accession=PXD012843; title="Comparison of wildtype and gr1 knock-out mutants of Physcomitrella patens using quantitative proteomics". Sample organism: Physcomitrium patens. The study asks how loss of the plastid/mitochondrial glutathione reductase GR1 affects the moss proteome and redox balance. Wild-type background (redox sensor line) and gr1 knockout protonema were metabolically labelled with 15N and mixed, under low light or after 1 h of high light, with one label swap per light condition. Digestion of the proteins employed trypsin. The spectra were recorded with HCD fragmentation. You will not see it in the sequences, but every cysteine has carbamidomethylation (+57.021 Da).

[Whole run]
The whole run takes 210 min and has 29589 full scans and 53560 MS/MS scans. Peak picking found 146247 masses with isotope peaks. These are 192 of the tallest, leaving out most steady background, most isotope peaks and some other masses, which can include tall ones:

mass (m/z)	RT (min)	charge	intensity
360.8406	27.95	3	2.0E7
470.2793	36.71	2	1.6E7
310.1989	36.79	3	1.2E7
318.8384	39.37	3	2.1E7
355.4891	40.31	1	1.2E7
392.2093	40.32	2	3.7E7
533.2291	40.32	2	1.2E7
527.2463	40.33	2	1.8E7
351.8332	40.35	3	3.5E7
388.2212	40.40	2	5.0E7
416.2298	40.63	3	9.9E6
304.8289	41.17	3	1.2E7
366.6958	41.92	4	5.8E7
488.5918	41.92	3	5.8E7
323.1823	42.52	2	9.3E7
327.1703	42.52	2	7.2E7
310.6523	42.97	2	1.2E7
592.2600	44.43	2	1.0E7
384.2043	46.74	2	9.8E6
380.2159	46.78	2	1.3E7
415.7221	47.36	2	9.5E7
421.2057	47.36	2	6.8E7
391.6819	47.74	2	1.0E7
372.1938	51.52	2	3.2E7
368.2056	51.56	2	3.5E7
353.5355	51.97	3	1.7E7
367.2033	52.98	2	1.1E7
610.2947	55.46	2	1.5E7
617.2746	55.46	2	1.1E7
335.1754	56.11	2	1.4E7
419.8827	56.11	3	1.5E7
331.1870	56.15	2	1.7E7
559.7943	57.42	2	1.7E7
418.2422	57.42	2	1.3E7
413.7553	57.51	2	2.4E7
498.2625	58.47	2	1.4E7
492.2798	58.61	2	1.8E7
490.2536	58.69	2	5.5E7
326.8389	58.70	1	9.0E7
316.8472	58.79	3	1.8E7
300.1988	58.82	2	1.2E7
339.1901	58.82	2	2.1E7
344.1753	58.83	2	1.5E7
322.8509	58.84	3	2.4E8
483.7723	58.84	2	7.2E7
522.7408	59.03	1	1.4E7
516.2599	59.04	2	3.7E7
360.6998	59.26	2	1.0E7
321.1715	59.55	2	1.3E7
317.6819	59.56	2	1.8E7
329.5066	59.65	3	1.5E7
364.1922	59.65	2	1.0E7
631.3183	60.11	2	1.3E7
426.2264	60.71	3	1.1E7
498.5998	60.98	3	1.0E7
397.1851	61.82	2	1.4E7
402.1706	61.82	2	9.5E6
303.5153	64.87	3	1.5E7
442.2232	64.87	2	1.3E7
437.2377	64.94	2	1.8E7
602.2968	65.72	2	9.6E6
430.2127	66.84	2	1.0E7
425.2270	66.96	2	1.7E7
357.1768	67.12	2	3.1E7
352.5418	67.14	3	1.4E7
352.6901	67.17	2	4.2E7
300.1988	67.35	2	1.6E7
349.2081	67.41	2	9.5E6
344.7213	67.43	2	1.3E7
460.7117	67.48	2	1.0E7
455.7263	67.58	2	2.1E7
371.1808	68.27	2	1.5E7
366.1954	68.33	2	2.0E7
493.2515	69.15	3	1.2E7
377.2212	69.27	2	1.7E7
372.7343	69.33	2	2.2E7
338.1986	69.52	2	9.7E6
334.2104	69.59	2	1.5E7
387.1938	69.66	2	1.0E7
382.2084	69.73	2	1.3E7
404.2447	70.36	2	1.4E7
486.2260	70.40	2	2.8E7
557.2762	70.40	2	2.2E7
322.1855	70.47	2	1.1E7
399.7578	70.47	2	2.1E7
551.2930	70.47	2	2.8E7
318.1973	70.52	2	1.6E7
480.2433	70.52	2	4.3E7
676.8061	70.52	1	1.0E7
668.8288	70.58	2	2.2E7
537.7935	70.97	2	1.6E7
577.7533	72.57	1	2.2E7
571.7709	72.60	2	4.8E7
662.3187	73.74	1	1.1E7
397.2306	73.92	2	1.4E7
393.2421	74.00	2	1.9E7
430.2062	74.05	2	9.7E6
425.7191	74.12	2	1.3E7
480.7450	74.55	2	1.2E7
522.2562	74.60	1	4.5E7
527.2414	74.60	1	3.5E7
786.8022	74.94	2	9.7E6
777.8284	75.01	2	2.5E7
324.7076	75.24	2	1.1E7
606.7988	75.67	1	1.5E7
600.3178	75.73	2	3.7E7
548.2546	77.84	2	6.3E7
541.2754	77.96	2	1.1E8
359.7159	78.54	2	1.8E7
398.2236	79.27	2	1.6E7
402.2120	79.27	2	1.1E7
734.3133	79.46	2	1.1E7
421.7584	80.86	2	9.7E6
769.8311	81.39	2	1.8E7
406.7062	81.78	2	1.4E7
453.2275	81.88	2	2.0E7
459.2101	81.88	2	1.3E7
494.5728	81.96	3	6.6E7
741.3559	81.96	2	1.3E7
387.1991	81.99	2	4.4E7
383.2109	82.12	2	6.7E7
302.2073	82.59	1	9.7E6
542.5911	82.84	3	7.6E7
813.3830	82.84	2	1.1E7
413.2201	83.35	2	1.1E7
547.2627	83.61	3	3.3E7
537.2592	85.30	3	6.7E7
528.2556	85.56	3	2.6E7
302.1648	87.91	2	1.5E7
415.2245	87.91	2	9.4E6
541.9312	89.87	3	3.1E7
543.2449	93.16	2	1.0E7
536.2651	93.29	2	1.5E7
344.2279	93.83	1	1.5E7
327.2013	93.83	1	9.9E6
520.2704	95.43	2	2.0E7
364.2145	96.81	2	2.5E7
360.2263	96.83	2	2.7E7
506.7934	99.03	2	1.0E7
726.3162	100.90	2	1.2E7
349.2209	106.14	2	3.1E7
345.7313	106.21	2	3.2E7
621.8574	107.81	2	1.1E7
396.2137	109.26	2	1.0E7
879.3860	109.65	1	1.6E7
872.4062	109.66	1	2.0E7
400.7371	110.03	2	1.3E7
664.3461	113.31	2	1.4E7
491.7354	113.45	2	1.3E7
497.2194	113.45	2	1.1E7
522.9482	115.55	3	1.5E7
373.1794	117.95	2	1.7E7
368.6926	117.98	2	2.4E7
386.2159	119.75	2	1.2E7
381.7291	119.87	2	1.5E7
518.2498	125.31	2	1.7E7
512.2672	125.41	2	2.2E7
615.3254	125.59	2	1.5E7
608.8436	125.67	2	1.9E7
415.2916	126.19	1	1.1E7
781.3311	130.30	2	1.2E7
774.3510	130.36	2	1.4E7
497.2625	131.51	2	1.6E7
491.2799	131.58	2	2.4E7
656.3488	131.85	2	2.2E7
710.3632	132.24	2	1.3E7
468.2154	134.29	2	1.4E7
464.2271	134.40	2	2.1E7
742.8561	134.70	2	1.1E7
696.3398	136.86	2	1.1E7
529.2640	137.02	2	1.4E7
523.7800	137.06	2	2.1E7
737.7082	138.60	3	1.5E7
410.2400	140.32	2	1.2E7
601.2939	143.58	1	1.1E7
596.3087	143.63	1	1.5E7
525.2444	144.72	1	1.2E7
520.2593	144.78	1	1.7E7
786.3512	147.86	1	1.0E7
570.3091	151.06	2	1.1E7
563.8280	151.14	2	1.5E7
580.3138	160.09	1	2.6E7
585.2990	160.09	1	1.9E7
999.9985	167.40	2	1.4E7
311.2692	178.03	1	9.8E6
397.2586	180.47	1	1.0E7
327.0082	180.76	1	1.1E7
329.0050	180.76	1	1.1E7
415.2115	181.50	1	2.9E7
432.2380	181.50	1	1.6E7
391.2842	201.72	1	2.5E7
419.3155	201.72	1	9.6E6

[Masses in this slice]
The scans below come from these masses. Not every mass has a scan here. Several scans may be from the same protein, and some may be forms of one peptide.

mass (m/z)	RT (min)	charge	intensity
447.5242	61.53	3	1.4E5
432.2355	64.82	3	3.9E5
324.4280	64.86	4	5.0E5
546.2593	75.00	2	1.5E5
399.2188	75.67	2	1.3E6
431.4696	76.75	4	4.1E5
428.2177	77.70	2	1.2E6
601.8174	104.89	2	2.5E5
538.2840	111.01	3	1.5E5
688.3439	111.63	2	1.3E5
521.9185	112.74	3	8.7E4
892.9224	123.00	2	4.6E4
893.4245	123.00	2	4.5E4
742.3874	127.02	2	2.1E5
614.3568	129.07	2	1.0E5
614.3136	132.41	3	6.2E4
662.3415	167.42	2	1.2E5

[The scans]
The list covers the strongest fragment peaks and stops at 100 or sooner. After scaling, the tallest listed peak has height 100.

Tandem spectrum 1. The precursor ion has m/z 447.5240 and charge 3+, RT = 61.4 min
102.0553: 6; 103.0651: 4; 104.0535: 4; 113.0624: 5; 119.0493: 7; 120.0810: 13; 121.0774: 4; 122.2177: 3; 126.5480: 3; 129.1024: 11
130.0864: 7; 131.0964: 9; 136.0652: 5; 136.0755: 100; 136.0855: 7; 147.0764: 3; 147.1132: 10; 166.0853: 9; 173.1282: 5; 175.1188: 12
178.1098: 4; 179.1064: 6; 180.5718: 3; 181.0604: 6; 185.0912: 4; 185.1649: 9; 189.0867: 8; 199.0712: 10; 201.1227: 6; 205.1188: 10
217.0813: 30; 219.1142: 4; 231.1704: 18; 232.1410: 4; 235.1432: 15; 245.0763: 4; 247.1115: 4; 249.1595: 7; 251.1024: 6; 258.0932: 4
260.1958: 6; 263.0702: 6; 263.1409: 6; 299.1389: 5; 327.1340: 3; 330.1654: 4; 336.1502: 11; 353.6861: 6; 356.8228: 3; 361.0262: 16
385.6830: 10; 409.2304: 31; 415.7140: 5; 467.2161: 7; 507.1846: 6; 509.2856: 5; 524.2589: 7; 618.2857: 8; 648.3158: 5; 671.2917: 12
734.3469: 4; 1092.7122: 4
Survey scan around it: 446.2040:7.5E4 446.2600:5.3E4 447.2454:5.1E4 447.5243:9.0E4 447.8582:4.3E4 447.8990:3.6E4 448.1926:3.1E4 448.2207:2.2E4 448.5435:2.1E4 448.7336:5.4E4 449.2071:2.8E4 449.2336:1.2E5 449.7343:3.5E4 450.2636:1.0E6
Candidate sequences:
- EDYYVM(+15.99)DPHR (99%)
Labelled peaks: y1 at 175.1188; y3 at 409.2304; y3²⁺ at 205.1188; y4 at 524.2589; y5 at 671.2917; y5²⁺ at 336.1502; y6²⁺ at 385.6830; y7²⁺ at 467.2161; b2 at 245.0763; y6-CH4SO²⁺ at 353.6861; a1 at 102.0553; a2 at 217.0813; internal VM(+15.99)-CO at 219.1142; internal YV-CO at 235.1432; internal VM(+15.99) at 247.1115; internal M(+15.99)D at 263.0702; internal YV at 263.1409; internal YY-CO at 299.1389; internal YY at 327.1340; imm(M) at 104.0535; imm(Y) at 136.0755

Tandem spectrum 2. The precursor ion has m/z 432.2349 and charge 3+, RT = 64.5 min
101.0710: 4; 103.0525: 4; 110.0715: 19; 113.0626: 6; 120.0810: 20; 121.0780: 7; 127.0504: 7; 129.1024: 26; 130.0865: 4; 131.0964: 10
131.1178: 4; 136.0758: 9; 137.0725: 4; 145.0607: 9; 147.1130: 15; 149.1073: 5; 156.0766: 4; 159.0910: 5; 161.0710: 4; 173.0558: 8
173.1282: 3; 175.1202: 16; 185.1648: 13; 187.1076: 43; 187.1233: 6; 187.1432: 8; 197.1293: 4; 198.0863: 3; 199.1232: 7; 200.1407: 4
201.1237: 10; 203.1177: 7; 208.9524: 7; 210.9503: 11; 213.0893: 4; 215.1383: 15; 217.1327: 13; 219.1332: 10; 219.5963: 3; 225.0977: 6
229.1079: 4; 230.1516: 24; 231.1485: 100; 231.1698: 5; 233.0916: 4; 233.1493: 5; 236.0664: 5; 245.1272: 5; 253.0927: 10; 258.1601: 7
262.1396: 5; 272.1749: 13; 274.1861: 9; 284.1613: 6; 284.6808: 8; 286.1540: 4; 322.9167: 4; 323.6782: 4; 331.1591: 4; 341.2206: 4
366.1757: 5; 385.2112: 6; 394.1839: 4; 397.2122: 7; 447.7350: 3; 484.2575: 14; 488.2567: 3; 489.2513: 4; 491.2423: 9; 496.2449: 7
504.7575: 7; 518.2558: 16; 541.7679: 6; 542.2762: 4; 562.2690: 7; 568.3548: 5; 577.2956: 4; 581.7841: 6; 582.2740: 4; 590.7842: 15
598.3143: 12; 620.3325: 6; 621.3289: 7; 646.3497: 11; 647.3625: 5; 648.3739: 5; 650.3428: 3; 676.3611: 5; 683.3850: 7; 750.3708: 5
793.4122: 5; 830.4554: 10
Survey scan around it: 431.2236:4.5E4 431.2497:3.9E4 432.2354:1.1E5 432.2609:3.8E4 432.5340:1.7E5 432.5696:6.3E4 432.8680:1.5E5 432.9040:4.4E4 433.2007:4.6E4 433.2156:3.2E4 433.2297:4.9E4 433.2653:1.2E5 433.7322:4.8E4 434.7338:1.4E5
Candidate sequences:
- VLDHFDARPPK (99%)
Labelled peaks: y1 at 147.1130; y3 at 341.2206; y5 at 568.3548; y5²⁺ at 284.6808; y6 at 683.3850; y7 at 830.4554; y8²⁺ at 484.2575; y9²⁺ at 541.7679; y10²⁺ at 598.3143; y1-H2O at 129.1024; y1-NH3 at 130.0865; a2 at 185.1648; imm(H) at 110.0715; imm(F) at 120.0810

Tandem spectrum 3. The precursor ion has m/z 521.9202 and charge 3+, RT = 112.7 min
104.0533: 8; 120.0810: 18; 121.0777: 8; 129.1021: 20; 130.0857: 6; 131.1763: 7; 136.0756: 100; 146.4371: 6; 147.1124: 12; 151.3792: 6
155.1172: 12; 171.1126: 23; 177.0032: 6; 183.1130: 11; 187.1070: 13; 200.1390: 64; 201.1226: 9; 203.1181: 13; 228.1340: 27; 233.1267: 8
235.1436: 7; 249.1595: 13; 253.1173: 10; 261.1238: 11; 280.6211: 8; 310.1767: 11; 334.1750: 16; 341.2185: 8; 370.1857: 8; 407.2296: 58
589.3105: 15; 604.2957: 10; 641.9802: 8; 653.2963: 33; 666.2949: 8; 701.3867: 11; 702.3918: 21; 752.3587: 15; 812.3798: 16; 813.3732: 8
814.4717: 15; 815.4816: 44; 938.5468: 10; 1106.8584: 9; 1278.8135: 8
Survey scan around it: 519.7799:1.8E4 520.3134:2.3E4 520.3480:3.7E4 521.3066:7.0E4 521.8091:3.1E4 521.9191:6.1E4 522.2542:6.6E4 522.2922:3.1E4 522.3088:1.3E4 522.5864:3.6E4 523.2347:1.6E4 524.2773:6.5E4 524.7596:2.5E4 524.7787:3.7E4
Candidate sequences:
- LKEDYYVMDPYK (90%)
Labelled peaks: y1 at 147.1124; y2 at 310.1767; y3 at 407.2296; y5 at 653.2963; y6 at 752.3587; b6 at 812.3798; y1-H2O at 129.1021; y1-NH3 at 130.0857; y4-NH3²⁺ at 253.1173; imm(M) at 104.0533; imm(Y) at 136.0756

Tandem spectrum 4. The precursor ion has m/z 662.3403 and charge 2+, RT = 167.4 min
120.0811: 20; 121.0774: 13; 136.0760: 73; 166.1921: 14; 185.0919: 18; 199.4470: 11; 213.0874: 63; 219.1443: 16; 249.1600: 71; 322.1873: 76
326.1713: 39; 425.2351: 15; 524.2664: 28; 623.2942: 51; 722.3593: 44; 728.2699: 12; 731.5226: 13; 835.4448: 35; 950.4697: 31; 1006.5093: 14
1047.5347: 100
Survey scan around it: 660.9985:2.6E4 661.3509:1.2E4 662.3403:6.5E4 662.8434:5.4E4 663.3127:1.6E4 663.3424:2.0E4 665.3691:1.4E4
Candidate sequences:
- IYPDIVWDFR (50%)
- LYPDIVWDFR (30%)
- LYPDLVWDFR (15%)
The I/L forms fit the peaks equally well.
Labelled peaks for the leading candidate: y2 at 322.1873; y4 at 623.2942; y5 at 722.3593; y6 at 835.4448; y7 at 950.4697; y8 at 1047.5347; y8²⁺ at 524.2664; a2 at 249.1600; internal PD-CO at 185.0919; internal PD at 213.0874; internal PDI at 326.1713; imm(F) at 120.0811; imm(Y) at 136.0760

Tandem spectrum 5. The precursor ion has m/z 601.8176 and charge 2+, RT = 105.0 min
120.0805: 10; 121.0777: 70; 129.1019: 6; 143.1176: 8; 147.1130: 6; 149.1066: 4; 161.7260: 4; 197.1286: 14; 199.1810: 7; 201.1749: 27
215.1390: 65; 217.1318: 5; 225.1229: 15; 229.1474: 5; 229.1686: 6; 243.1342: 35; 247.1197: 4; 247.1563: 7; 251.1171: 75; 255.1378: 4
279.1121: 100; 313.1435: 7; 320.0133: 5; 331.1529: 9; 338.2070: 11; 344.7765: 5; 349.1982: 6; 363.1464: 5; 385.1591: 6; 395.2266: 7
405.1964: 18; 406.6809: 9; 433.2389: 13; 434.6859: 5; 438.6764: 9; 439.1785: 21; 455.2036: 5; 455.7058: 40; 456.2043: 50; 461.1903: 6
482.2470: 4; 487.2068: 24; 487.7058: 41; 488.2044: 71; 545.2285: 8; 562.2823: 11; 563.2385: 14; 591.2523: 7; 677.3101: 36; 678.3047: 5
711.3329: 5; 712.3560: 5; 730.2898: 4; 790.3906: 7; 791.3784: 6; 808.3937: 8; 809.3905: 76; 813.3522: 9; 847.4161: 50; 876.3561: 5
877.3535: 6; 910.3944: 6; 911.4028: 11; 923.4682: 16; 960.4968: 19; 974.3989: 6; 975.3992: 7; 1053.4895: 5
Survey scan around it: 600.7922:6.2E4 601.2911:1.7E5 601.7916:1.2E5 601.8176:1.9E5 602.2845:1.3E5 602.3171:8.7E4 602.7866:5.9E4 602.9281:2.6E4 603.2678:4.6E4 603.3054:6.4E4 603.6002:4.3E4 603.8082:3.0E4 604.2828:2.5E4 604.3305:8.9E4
Candidate sequences:
- ELLGIDESQAK (99%)
Labelled peaks: y1 at 147.1130; y4 at 433.2389; y5 at 562.2823; y6 at 677.3101; y7 at 790.3906; y8 at 847.4161; y9 at 960.4968; b2 at 243.1342; y1-H2O at 129.1019; b2-H2O at 225.1229; b3-H2O at 338.2070; b4-H2O at 395.2266; a2 at 215.1390

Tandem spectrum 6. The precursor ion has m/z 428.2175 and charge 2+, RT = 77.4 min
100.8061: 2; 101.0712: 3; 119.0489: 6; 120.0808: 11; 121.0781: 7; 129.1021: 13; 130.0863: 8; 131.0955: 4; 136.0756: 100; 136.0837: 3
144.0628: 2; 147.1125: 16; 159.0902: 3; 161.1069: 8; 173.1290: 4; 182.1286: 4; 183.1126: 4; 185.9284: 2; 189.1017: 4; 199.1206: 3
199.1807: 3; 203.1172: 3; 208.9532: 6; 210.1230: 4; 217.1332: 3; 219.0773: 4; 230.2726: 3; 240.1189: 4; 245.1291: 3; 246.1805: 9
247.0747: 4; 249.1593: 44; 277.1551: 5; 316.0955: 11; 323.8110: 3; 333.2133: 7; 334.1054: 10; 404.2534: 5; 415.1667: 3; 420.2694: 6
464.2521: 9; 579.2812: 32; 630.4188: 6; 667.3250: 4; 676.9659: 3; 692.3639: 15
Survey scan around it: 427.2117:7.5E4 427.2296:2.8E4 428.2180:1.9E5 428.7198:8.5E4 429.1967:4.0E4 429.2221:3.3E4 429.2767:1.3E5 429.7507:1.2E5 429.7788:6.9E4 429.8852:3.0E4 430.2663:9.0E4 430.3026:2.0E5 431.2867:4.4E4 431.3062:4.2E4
Candidate sequences:
- YIDMSVK (99%)
Labelled peaks: y1 at 147.1125; y2 at 246.1805; y3 at 333.2133; y4 at 464.2521; y5 at 579.2812; y6 at 692.3639; b2 at 277.1551; y1-H2O at 129.1021; y1-NH3 at 130.0863; a2 at 249.1593; internal MS at 219.0773; internal DM at 247.0747; internal DMS-H2O at 316.0955; internal DMS at 334.1054; imm(Y) at 136.0756

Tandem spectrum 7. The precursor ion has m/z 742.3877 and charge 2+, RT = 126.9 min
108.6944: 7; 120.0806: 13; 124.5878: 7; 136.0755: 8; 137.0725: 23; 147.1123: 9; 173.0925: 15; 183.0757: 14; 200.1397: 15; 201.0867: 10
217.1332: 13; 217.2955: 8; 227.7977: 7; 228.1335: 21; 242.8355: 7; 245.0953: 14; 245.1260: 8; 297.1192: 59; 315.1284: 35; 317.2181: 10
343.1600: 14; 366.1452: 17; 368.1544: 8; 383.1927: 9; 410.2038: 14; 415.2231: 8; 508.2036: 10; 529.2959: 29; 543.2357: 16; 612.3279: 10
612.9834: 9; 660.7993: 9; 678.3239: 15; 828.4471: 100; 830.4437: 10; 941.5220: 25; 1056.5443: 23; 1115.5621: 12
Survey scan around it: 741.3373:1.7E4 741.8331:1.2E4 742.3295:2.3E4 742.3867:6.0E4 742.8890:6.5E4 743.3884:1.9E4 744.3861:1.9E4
Candidate sequences:
- EANLDLPTTPDAVK (99%)
Labelled peaks: y1 at 147.1123; y3 at 317.2181; y5 at 529.2959; y8 at 828.4471; y9 at 941.5220; y10 at 1056.5443; b2 at 201.0867; b3 at 315.1284; b5 at 543.2357; y4-NH3 at 415.2231; y6-H2O at 612.3279; b2-H2O at 183.0757; b3-H2O at 297.1192; b4-H2O at 410.2038; a2 at 173.0925; internal NL-CO at 200.1397; internal NL at 228.1335; internal NLD at 343.1600; internal PDAV at 383.1927

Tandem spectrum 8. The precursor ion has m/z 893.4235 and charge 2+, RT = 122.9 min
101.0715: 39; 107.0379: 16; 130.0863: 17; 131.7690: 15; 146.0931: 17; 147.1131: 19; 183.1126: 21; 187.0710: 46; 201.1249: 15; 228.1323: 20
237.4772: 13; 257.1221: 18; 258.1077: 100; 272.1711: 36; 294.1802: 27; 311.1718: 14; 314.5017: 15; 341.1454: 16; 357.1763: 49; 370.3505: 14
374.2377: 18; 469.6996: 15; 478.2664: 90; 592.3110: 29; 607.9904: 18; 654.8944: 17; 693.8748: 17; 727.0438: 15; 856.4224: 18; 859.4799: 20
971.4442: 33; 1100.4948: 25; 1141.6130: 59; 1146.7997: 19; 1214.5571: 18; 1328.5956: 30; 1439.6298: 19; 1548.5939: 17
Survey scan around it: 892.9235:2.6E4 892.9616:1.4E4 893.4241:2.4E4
Candidate sequences:
- VTQQDLEDTYNPSFK at M+1 (99%)
Labelled peaks: y1 at 147.1131; y2 at 294.1802; y4 at 478.2664; y5 at 592.3110; y7 at 856.4224; y8 at 971.4442; y9 at 1100.4948; y11 at 1328.5956; b2 at 201.1249; y1-NH3 at 130.0863; y12-NH3 at 1439.6298; b2-H2O at 183.1126; b3-H2O at 311.1718; internal QDL at 357.1763; imm(Q) at 101.0715

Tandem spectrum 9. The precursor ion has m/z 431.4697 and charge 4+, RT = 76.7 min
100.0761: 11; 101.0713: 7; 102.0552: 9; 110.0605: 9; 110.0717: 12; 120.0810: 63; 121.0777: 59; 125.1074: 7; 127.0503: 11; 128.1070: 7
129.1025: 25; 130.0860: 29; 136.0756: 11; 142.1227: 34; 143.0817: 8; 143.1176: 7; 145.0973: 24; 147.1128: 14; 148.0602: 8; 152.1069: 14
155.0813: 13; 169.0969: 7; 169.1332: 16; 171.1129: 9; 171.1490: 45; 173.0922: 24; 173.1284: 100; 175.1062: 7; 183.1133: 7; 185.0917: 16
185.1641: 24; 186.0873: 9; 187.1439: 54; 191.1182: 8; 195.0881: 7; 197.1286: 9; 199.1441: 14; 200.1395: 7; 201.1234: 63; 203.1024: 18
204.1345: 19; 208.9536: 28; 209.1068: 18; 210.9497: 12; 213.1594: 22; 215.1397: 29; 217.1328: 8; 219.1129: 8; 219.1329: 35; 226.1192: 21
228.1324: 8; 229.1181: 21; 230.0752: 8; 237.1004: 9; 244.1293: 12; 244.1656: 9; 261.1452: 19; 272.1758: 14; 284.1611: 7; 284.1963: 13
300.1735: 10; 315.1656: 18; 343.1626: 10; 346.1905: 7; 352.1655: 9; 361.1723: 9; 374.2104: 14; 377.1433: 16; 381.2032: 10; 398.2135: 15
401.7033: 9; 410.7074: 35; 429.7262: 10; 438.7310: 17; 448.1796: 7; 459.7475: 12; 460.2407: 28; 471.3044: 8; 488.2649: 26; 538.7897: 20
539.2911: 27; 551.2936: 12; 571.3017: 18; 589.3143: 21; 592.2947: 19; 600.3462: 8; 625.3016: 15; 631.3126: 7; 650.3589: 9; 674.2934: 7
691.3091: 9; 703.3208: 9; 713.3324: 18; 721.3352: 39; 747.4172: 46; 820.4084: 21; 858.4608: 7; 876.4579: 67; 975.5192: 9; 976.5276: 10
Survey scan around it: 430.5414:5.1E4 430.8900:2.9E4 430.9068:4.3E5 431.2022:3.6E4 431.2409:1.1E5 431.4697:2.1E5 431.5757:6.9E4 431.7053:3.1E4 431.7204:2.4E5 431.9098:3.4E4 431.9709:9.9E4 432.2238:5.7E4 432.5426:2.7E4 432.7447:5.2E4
Candidate sequences:
- ATAAFNDIVVEGHHGGK (99%)
Labelled peaks: y1 at 147.1128; y2 at 204.1345; y4 at 398.2135; y6 at 592.2947; y7 at 721.3352; y7²⁺ at 361.1723; y8 at 820.4084; y8²⁺ at 410.7074; y9²⁺ at 460.2407; y12²⁺ at 631.3126; b2 at 173.0922; b3 at 244.1293; b4 at 315.1656; b7 at 691.3091; y1-H2O at 129.1025; y1-NH3 at 130.0860; y7-H2O at 703.3208; y7-H2O²⁺ at 352.1655; y8-H2O²⁺ at 401.7033; b2-H2O at 155.0813; b3-H2O at 226.1192; a2 at 145.0973; internal NDI at 343.1626; internal FND at 377.1433; internal AFND at 448.1796; imm(E) at 102.0552; imm(H) at 110.0717; imm(F) at 120.0810

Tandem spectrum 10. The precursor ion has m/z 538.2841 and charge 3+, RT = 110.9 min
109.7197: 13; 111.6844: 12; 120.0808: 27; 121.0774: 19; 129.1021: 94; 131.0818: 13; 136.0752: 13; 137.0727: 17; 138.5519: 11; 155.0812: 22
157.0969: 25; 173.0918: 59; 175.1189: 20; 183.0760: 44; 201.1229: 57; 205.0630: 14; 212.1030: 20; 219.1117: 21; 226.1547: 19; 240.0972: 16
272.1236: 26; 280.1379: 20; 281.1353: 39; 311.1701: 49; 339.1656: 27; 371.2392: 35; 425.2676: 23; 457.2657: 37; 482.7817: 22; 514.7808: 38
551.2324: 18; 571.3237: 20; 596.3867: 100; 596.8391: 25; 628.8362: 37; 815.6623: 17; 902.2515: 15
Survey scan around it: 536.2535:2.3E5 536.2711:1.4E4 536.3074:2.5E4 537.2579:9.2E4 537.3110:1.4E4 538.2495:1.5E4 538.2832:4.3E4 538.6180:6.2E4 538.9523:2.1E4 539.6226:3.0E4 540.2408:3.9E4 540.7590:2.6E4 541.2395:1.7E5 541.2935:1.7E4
Candidate sequences:
- EAGVDIDGM(+15.99)IPKPVR (99%)
Labelled peaks: y1 at 175.1189; y3 at 371.2392; y5 at 596.3867; y8²⁺ at 457.2657; y9²⁺ at 514.7808; y10²⁺ at 571.3237; y11²⁺ at 628.8362; y8-CH4SO²⁺ at 425.2676; y9-CH4SO²⁺ at 482.7817; y11-CH4SO²⁺ at 596.8391; b2-H2O at 183.0760; b3-H2O at 240.0972; b4-H2O at 339.1656; a2 at 173.0918; internal GVD at 272.1236

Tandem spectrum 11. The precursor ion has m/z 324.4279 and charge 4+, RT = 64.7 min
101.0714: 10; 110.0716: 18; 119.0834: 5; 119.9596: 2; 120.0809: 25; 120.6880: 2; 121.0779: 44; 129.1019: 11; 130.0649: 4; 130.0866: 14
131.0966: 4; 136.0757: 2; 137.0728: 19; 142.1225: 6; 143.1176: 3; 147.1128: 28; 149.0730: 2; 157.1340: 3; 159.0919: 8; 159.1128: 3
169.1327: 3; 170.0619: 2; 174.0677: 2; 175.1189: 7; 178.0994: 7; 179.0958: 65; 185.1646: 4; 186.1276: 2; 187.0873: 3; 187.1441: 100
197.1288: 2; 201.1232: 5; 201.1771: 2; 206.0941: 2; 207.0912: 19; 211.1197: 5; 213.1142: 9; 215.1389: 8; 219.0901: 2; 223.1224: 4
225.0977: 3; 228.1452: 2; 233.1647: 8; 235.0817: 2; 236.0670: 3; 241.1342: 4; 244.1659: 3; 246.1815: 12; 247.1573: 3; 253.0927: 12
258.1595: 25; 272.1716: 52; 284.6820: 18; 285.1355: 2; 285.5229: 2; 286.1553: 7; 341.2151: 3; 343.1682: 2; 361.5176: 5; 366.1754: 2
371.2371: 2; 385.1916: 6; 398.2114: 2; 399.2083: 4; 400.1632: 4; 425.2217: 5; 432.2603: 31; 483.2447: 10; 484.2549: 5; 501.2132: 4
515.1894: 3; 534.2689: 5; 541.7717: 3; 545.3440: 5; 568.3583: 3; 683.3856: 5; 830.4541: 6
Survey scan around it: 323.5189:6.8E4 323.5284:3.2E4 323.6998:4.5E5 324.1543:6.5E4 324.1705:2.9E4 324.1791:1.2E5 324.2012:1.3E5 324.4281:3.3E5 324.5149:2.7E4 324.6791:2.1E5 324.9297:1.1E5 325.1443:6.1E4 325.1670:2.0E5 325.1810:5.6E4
Same neutral mass as scan 2, in a different charge state and at about the same time. Shared peaks include that scan's y1, y3, y5, y5²⁺, y6, y7, y8²⁺ and y9²⁺.
Candidate sequences:
- VLDHFDARPPK (99%)
Labelled peaks: y1 at 147.1128; y2 at 244.1659; y3 at 341.2151; y5 at 568.3583; y5²⁺ at 284.6820; y6 at 683.3856; y7 at 830.4541; y8²⁺ at 484.2549; y9²⁺ at 541.7717; y9³⁺ at 361.5176; y10³⁺ at 399.2083; y1-H2O at 129.1019; y1-NH3 at 130.0866; a2 at 185.1646; imm(H) at 110.0716; imm(F) at 120.0809

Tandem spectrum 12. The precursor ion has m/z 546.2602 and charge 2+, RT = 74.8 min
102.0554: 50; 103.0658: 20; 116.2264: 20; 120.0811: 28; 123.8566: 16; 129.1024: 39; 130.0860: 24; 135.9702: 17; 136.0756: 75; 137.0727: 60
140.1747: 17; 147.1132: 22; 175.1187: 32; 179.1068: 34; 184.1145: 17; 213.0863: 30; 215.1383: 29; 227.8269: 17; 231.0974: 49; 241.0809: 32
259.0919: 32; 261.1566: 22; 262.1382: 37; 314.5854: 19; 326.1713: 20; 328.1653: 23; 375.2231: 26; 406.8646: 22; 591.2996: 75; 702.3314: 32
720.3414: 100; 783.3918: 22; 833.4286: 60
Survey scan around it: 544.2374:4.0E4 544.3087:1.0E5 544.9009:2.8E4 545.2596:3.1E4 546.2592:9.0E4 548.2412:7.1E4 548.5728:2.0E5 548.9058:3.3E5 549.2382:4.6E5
Candidate sequences:
- EEIESELDK (99%)
Labelled peaks: y1 at 147.1132; y2 at 262.1382; y3 at 375.2231; y5 at 591.2996; y6 at 720.3414; y7 at 833.4286; b2 at 259.0919; y1-H2O at 129.1024; y1-NH3 at 130.0860; y6-H2O at 702.3314; b2-H2O at 241.0809; a1 at 102.0554; a2 at 231.0974

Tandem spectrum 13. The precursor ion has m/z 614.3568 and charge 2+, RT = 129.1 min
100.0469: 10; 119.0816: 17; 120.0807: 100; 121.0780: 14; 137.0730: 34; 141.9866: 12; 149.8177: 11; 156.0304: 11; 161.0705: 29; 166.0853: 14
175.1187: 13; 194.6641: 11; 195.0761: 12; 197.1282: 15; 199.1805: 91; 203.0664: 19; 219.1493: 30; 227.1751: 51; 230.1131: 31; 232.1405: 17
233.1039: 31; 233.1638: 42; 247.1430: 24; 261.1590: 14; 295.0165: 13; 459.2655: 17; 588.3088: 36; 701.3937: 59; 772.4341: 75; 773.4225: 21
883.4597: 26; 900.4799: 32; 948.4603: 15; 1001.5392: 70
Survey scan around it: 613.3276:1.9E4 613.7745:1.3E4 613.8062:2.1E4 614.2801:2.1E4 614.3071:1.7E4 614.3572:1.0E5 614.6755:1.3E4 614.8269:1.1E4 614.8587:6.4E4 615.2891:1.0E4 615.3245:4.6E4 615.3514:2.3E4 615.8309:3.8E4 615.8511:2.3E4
Candidate sequences:
- ILTQAIENLGR (99%)
Labelled peaks: y1 at 175.1187; y2 at 232.1405; y4 at 459.2655; y5 at 588.3088; y6 at 701.3937; y7 at 772.4341; y8 at 900.4799; y9 at 1001.5392; b2 at 227.1751; y8-NH3 at 883.4597; a2 at 199.1805; internal TQ at 230.1131

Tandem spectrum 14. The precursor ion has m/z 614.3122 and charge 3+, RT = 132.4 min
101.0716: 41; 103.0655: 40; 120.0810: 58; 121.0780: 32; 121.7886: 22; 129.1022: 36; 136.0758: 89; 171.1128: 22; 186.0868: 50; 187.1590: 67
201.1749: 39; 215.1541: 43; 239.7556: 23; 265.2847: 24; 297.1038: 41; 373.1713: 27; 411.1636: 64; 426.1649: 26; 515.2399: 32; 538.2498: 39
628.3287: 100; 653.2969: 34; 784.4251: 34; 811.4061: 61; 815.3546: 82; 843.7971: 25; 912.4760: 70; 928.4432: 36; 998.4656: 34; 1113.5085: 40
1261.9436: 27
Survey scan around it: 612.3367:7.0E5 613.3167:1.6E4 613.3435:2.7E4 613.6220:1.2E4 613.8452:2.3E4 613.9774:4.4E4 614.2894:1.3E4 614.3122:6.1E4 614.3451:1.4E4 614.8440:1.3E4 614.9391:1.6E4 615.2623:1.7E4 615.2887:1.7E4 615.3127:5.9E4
Candidate sequences:
- KAGEEIVGQLYNFEDK at M+1 (90%)
Labelled peaks: y4 at 538.2498; y6 at 815.3546; y7 at 928.4432; y9 at 1113.5085; b5 at 515.2399; b6 at 628.3287; b8 at 784.4251; b9 at 912.4760; y1-H2O at 129.1022; y3-H2O at 373.1713; b3-H2O²⁺ at 120.0810; internal GQ at 186.0868; imm(Q) at 101.0716; imm(Y) at 136.0758

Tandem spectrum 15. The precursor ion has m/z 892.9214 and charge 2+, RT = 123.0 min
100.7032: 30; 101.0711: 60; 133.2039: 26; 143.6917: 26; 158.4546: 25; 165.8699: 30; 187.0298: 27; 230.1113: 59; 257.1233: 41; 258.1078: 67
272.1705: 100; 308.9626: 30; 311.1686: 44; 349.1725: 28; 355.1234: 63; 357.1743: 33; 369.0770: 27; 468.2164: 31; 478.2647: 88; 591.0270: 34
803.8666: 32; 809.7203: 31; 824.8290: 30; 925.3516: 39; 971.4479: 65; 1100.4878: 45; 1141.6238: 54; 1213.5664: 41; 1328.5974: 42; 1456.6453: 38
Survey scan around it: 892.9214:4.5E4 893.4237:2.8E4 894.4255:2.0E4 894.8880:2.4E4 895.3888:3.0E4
Candidate sequences:
- VTQQDLEDTYNPSFK (90%)
Labelled peaks: y4 at 478.2647; y8 at 971.4479; y9 at 1100.4878; y10 at 1213.5664; y11 at 1328.5974; y12 at 1456.6453; b3-H2O at 311.1686; internal QDL at 357.1743; imm(Q) at 101.0711

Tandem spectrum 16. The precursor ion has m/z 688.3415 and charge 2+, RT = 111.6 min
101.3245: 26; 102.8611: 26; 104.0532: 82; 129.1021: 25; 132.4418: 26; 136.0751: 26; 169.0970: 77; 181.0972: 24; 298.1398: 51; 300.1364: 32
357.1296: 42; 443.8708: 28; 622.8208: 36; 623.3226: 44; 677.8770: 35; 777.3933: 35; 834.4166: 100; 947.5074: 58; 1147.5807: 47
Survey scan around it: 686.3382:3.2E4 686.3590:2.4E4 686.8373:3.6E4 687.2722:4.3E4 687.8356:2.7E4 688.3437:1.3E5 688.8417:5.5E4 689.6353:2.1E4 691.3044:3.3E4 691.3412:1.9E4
Candidate sequences:
- MPAELGITTDEAK (99%)
Labelled peaks: y7 at 777.3933; y8 at 834.4166; y9 at 947.5074; y11 at 1147.5807; y12²⁺ at 622.8208; b3 at 300.1364; y1-H2O at 129.1021; internal PA at 169.0970; internal PAE at 298.1398; imm(M) at 104.0532; y12²⁺+i at 623.3226

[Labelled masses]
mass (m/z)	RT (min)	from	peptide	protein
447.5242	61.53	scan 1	EDYYVM(+15.99)DPHR	Glutamate decarboxylase (A0A2K1JIQ4)
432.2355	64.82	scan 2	VLDHFDARPPK	Glutamate decarboxylase (A0A2K1JIQ4)
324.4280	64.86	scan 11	VLDHFDARPPK	Glutamate decarboxylase (A0A2K1JIQ4)
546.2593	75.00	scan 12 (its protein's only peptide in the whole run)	EEIESELDK	histidine--tRNA ligase (A0A7I4E7I2) (rests on one peptide)
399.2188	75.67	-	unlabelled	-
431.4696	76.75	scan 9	ATAAFNDIVVEGHHGGK	Glutamate decarboxylase (A0A2K1JIQ4)
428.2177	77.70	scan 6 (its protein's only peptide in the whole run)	YIDMSVK	ATP synthase delta chain, chloroplastic (A0A2K1II71) (rests on one peptide)
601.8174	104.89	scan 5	ELLGIDESQAK	Uncharacterized protein (A0A2K1JH71)
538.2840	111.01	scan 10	EAGVDIDGM(+15.99)IPKPVR	Uncharacterized protein (A0A2K1JH71)
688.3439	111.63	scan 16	MPAELGITTDEAK	Uncharacterized protein (A0A2K1JH71)
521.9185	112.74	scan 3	LKEDYYVMDPYK	a variant or close relative of Glutamate decarboxylase (A0A2K1JIQ4)
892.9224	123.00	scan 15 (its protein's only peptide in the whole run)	VTQQDLEDTYNPSFK	Fibronectin type III-like domain-containing protein (A0A2K1IG41) (rests on one peptide)
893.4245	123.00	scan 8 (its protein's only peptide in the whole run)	VTQQDLEDTYNPSFK at M+1	Fibronectin type III-like domain-containing protein (A0A2K1IG41) (rests on one peptide)
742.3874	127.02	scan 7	EANLDLPTTPDAVK	Glutamate decarboxylase (A0A2K1JIQ4)
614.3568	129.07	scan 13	ILTQAIENLGR	Glutamate decarboxylase (A0A2K1JIQ4)
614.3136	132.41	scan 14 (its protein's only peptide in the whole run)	KAGEEIVGQLYNFEDK at M+1	histidine--tRNA ligase (A0A7I4E7I2) (rests on one peptide)
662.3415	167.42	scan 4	IYPDIVWDFR (I or L uncertain)	Glutamate decarboxylase (A0A2K1JIQ4)

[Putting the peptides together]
- Scans 1, 2, 3, 4, 7, 9, 11 and 13: 7 peptides of Glutamate decarboxylase (LOC112291391, A0A2K1JIQ4) or of its close relatives.
- Scans 5, 10 and 16: 3 peptides of Uncharacterized protein (LOC112291350, A0A2K1JH71). These scans cover residues 865-879, 907-919 and 998-1008 of its 1030 residues.
- Scans 12 and 14: 2 peptides of histidine--tRNA ligase (LOC112285188, A0A7I4E7I2). These scans cover residues 111-126 and 255-263 of its 482 residues.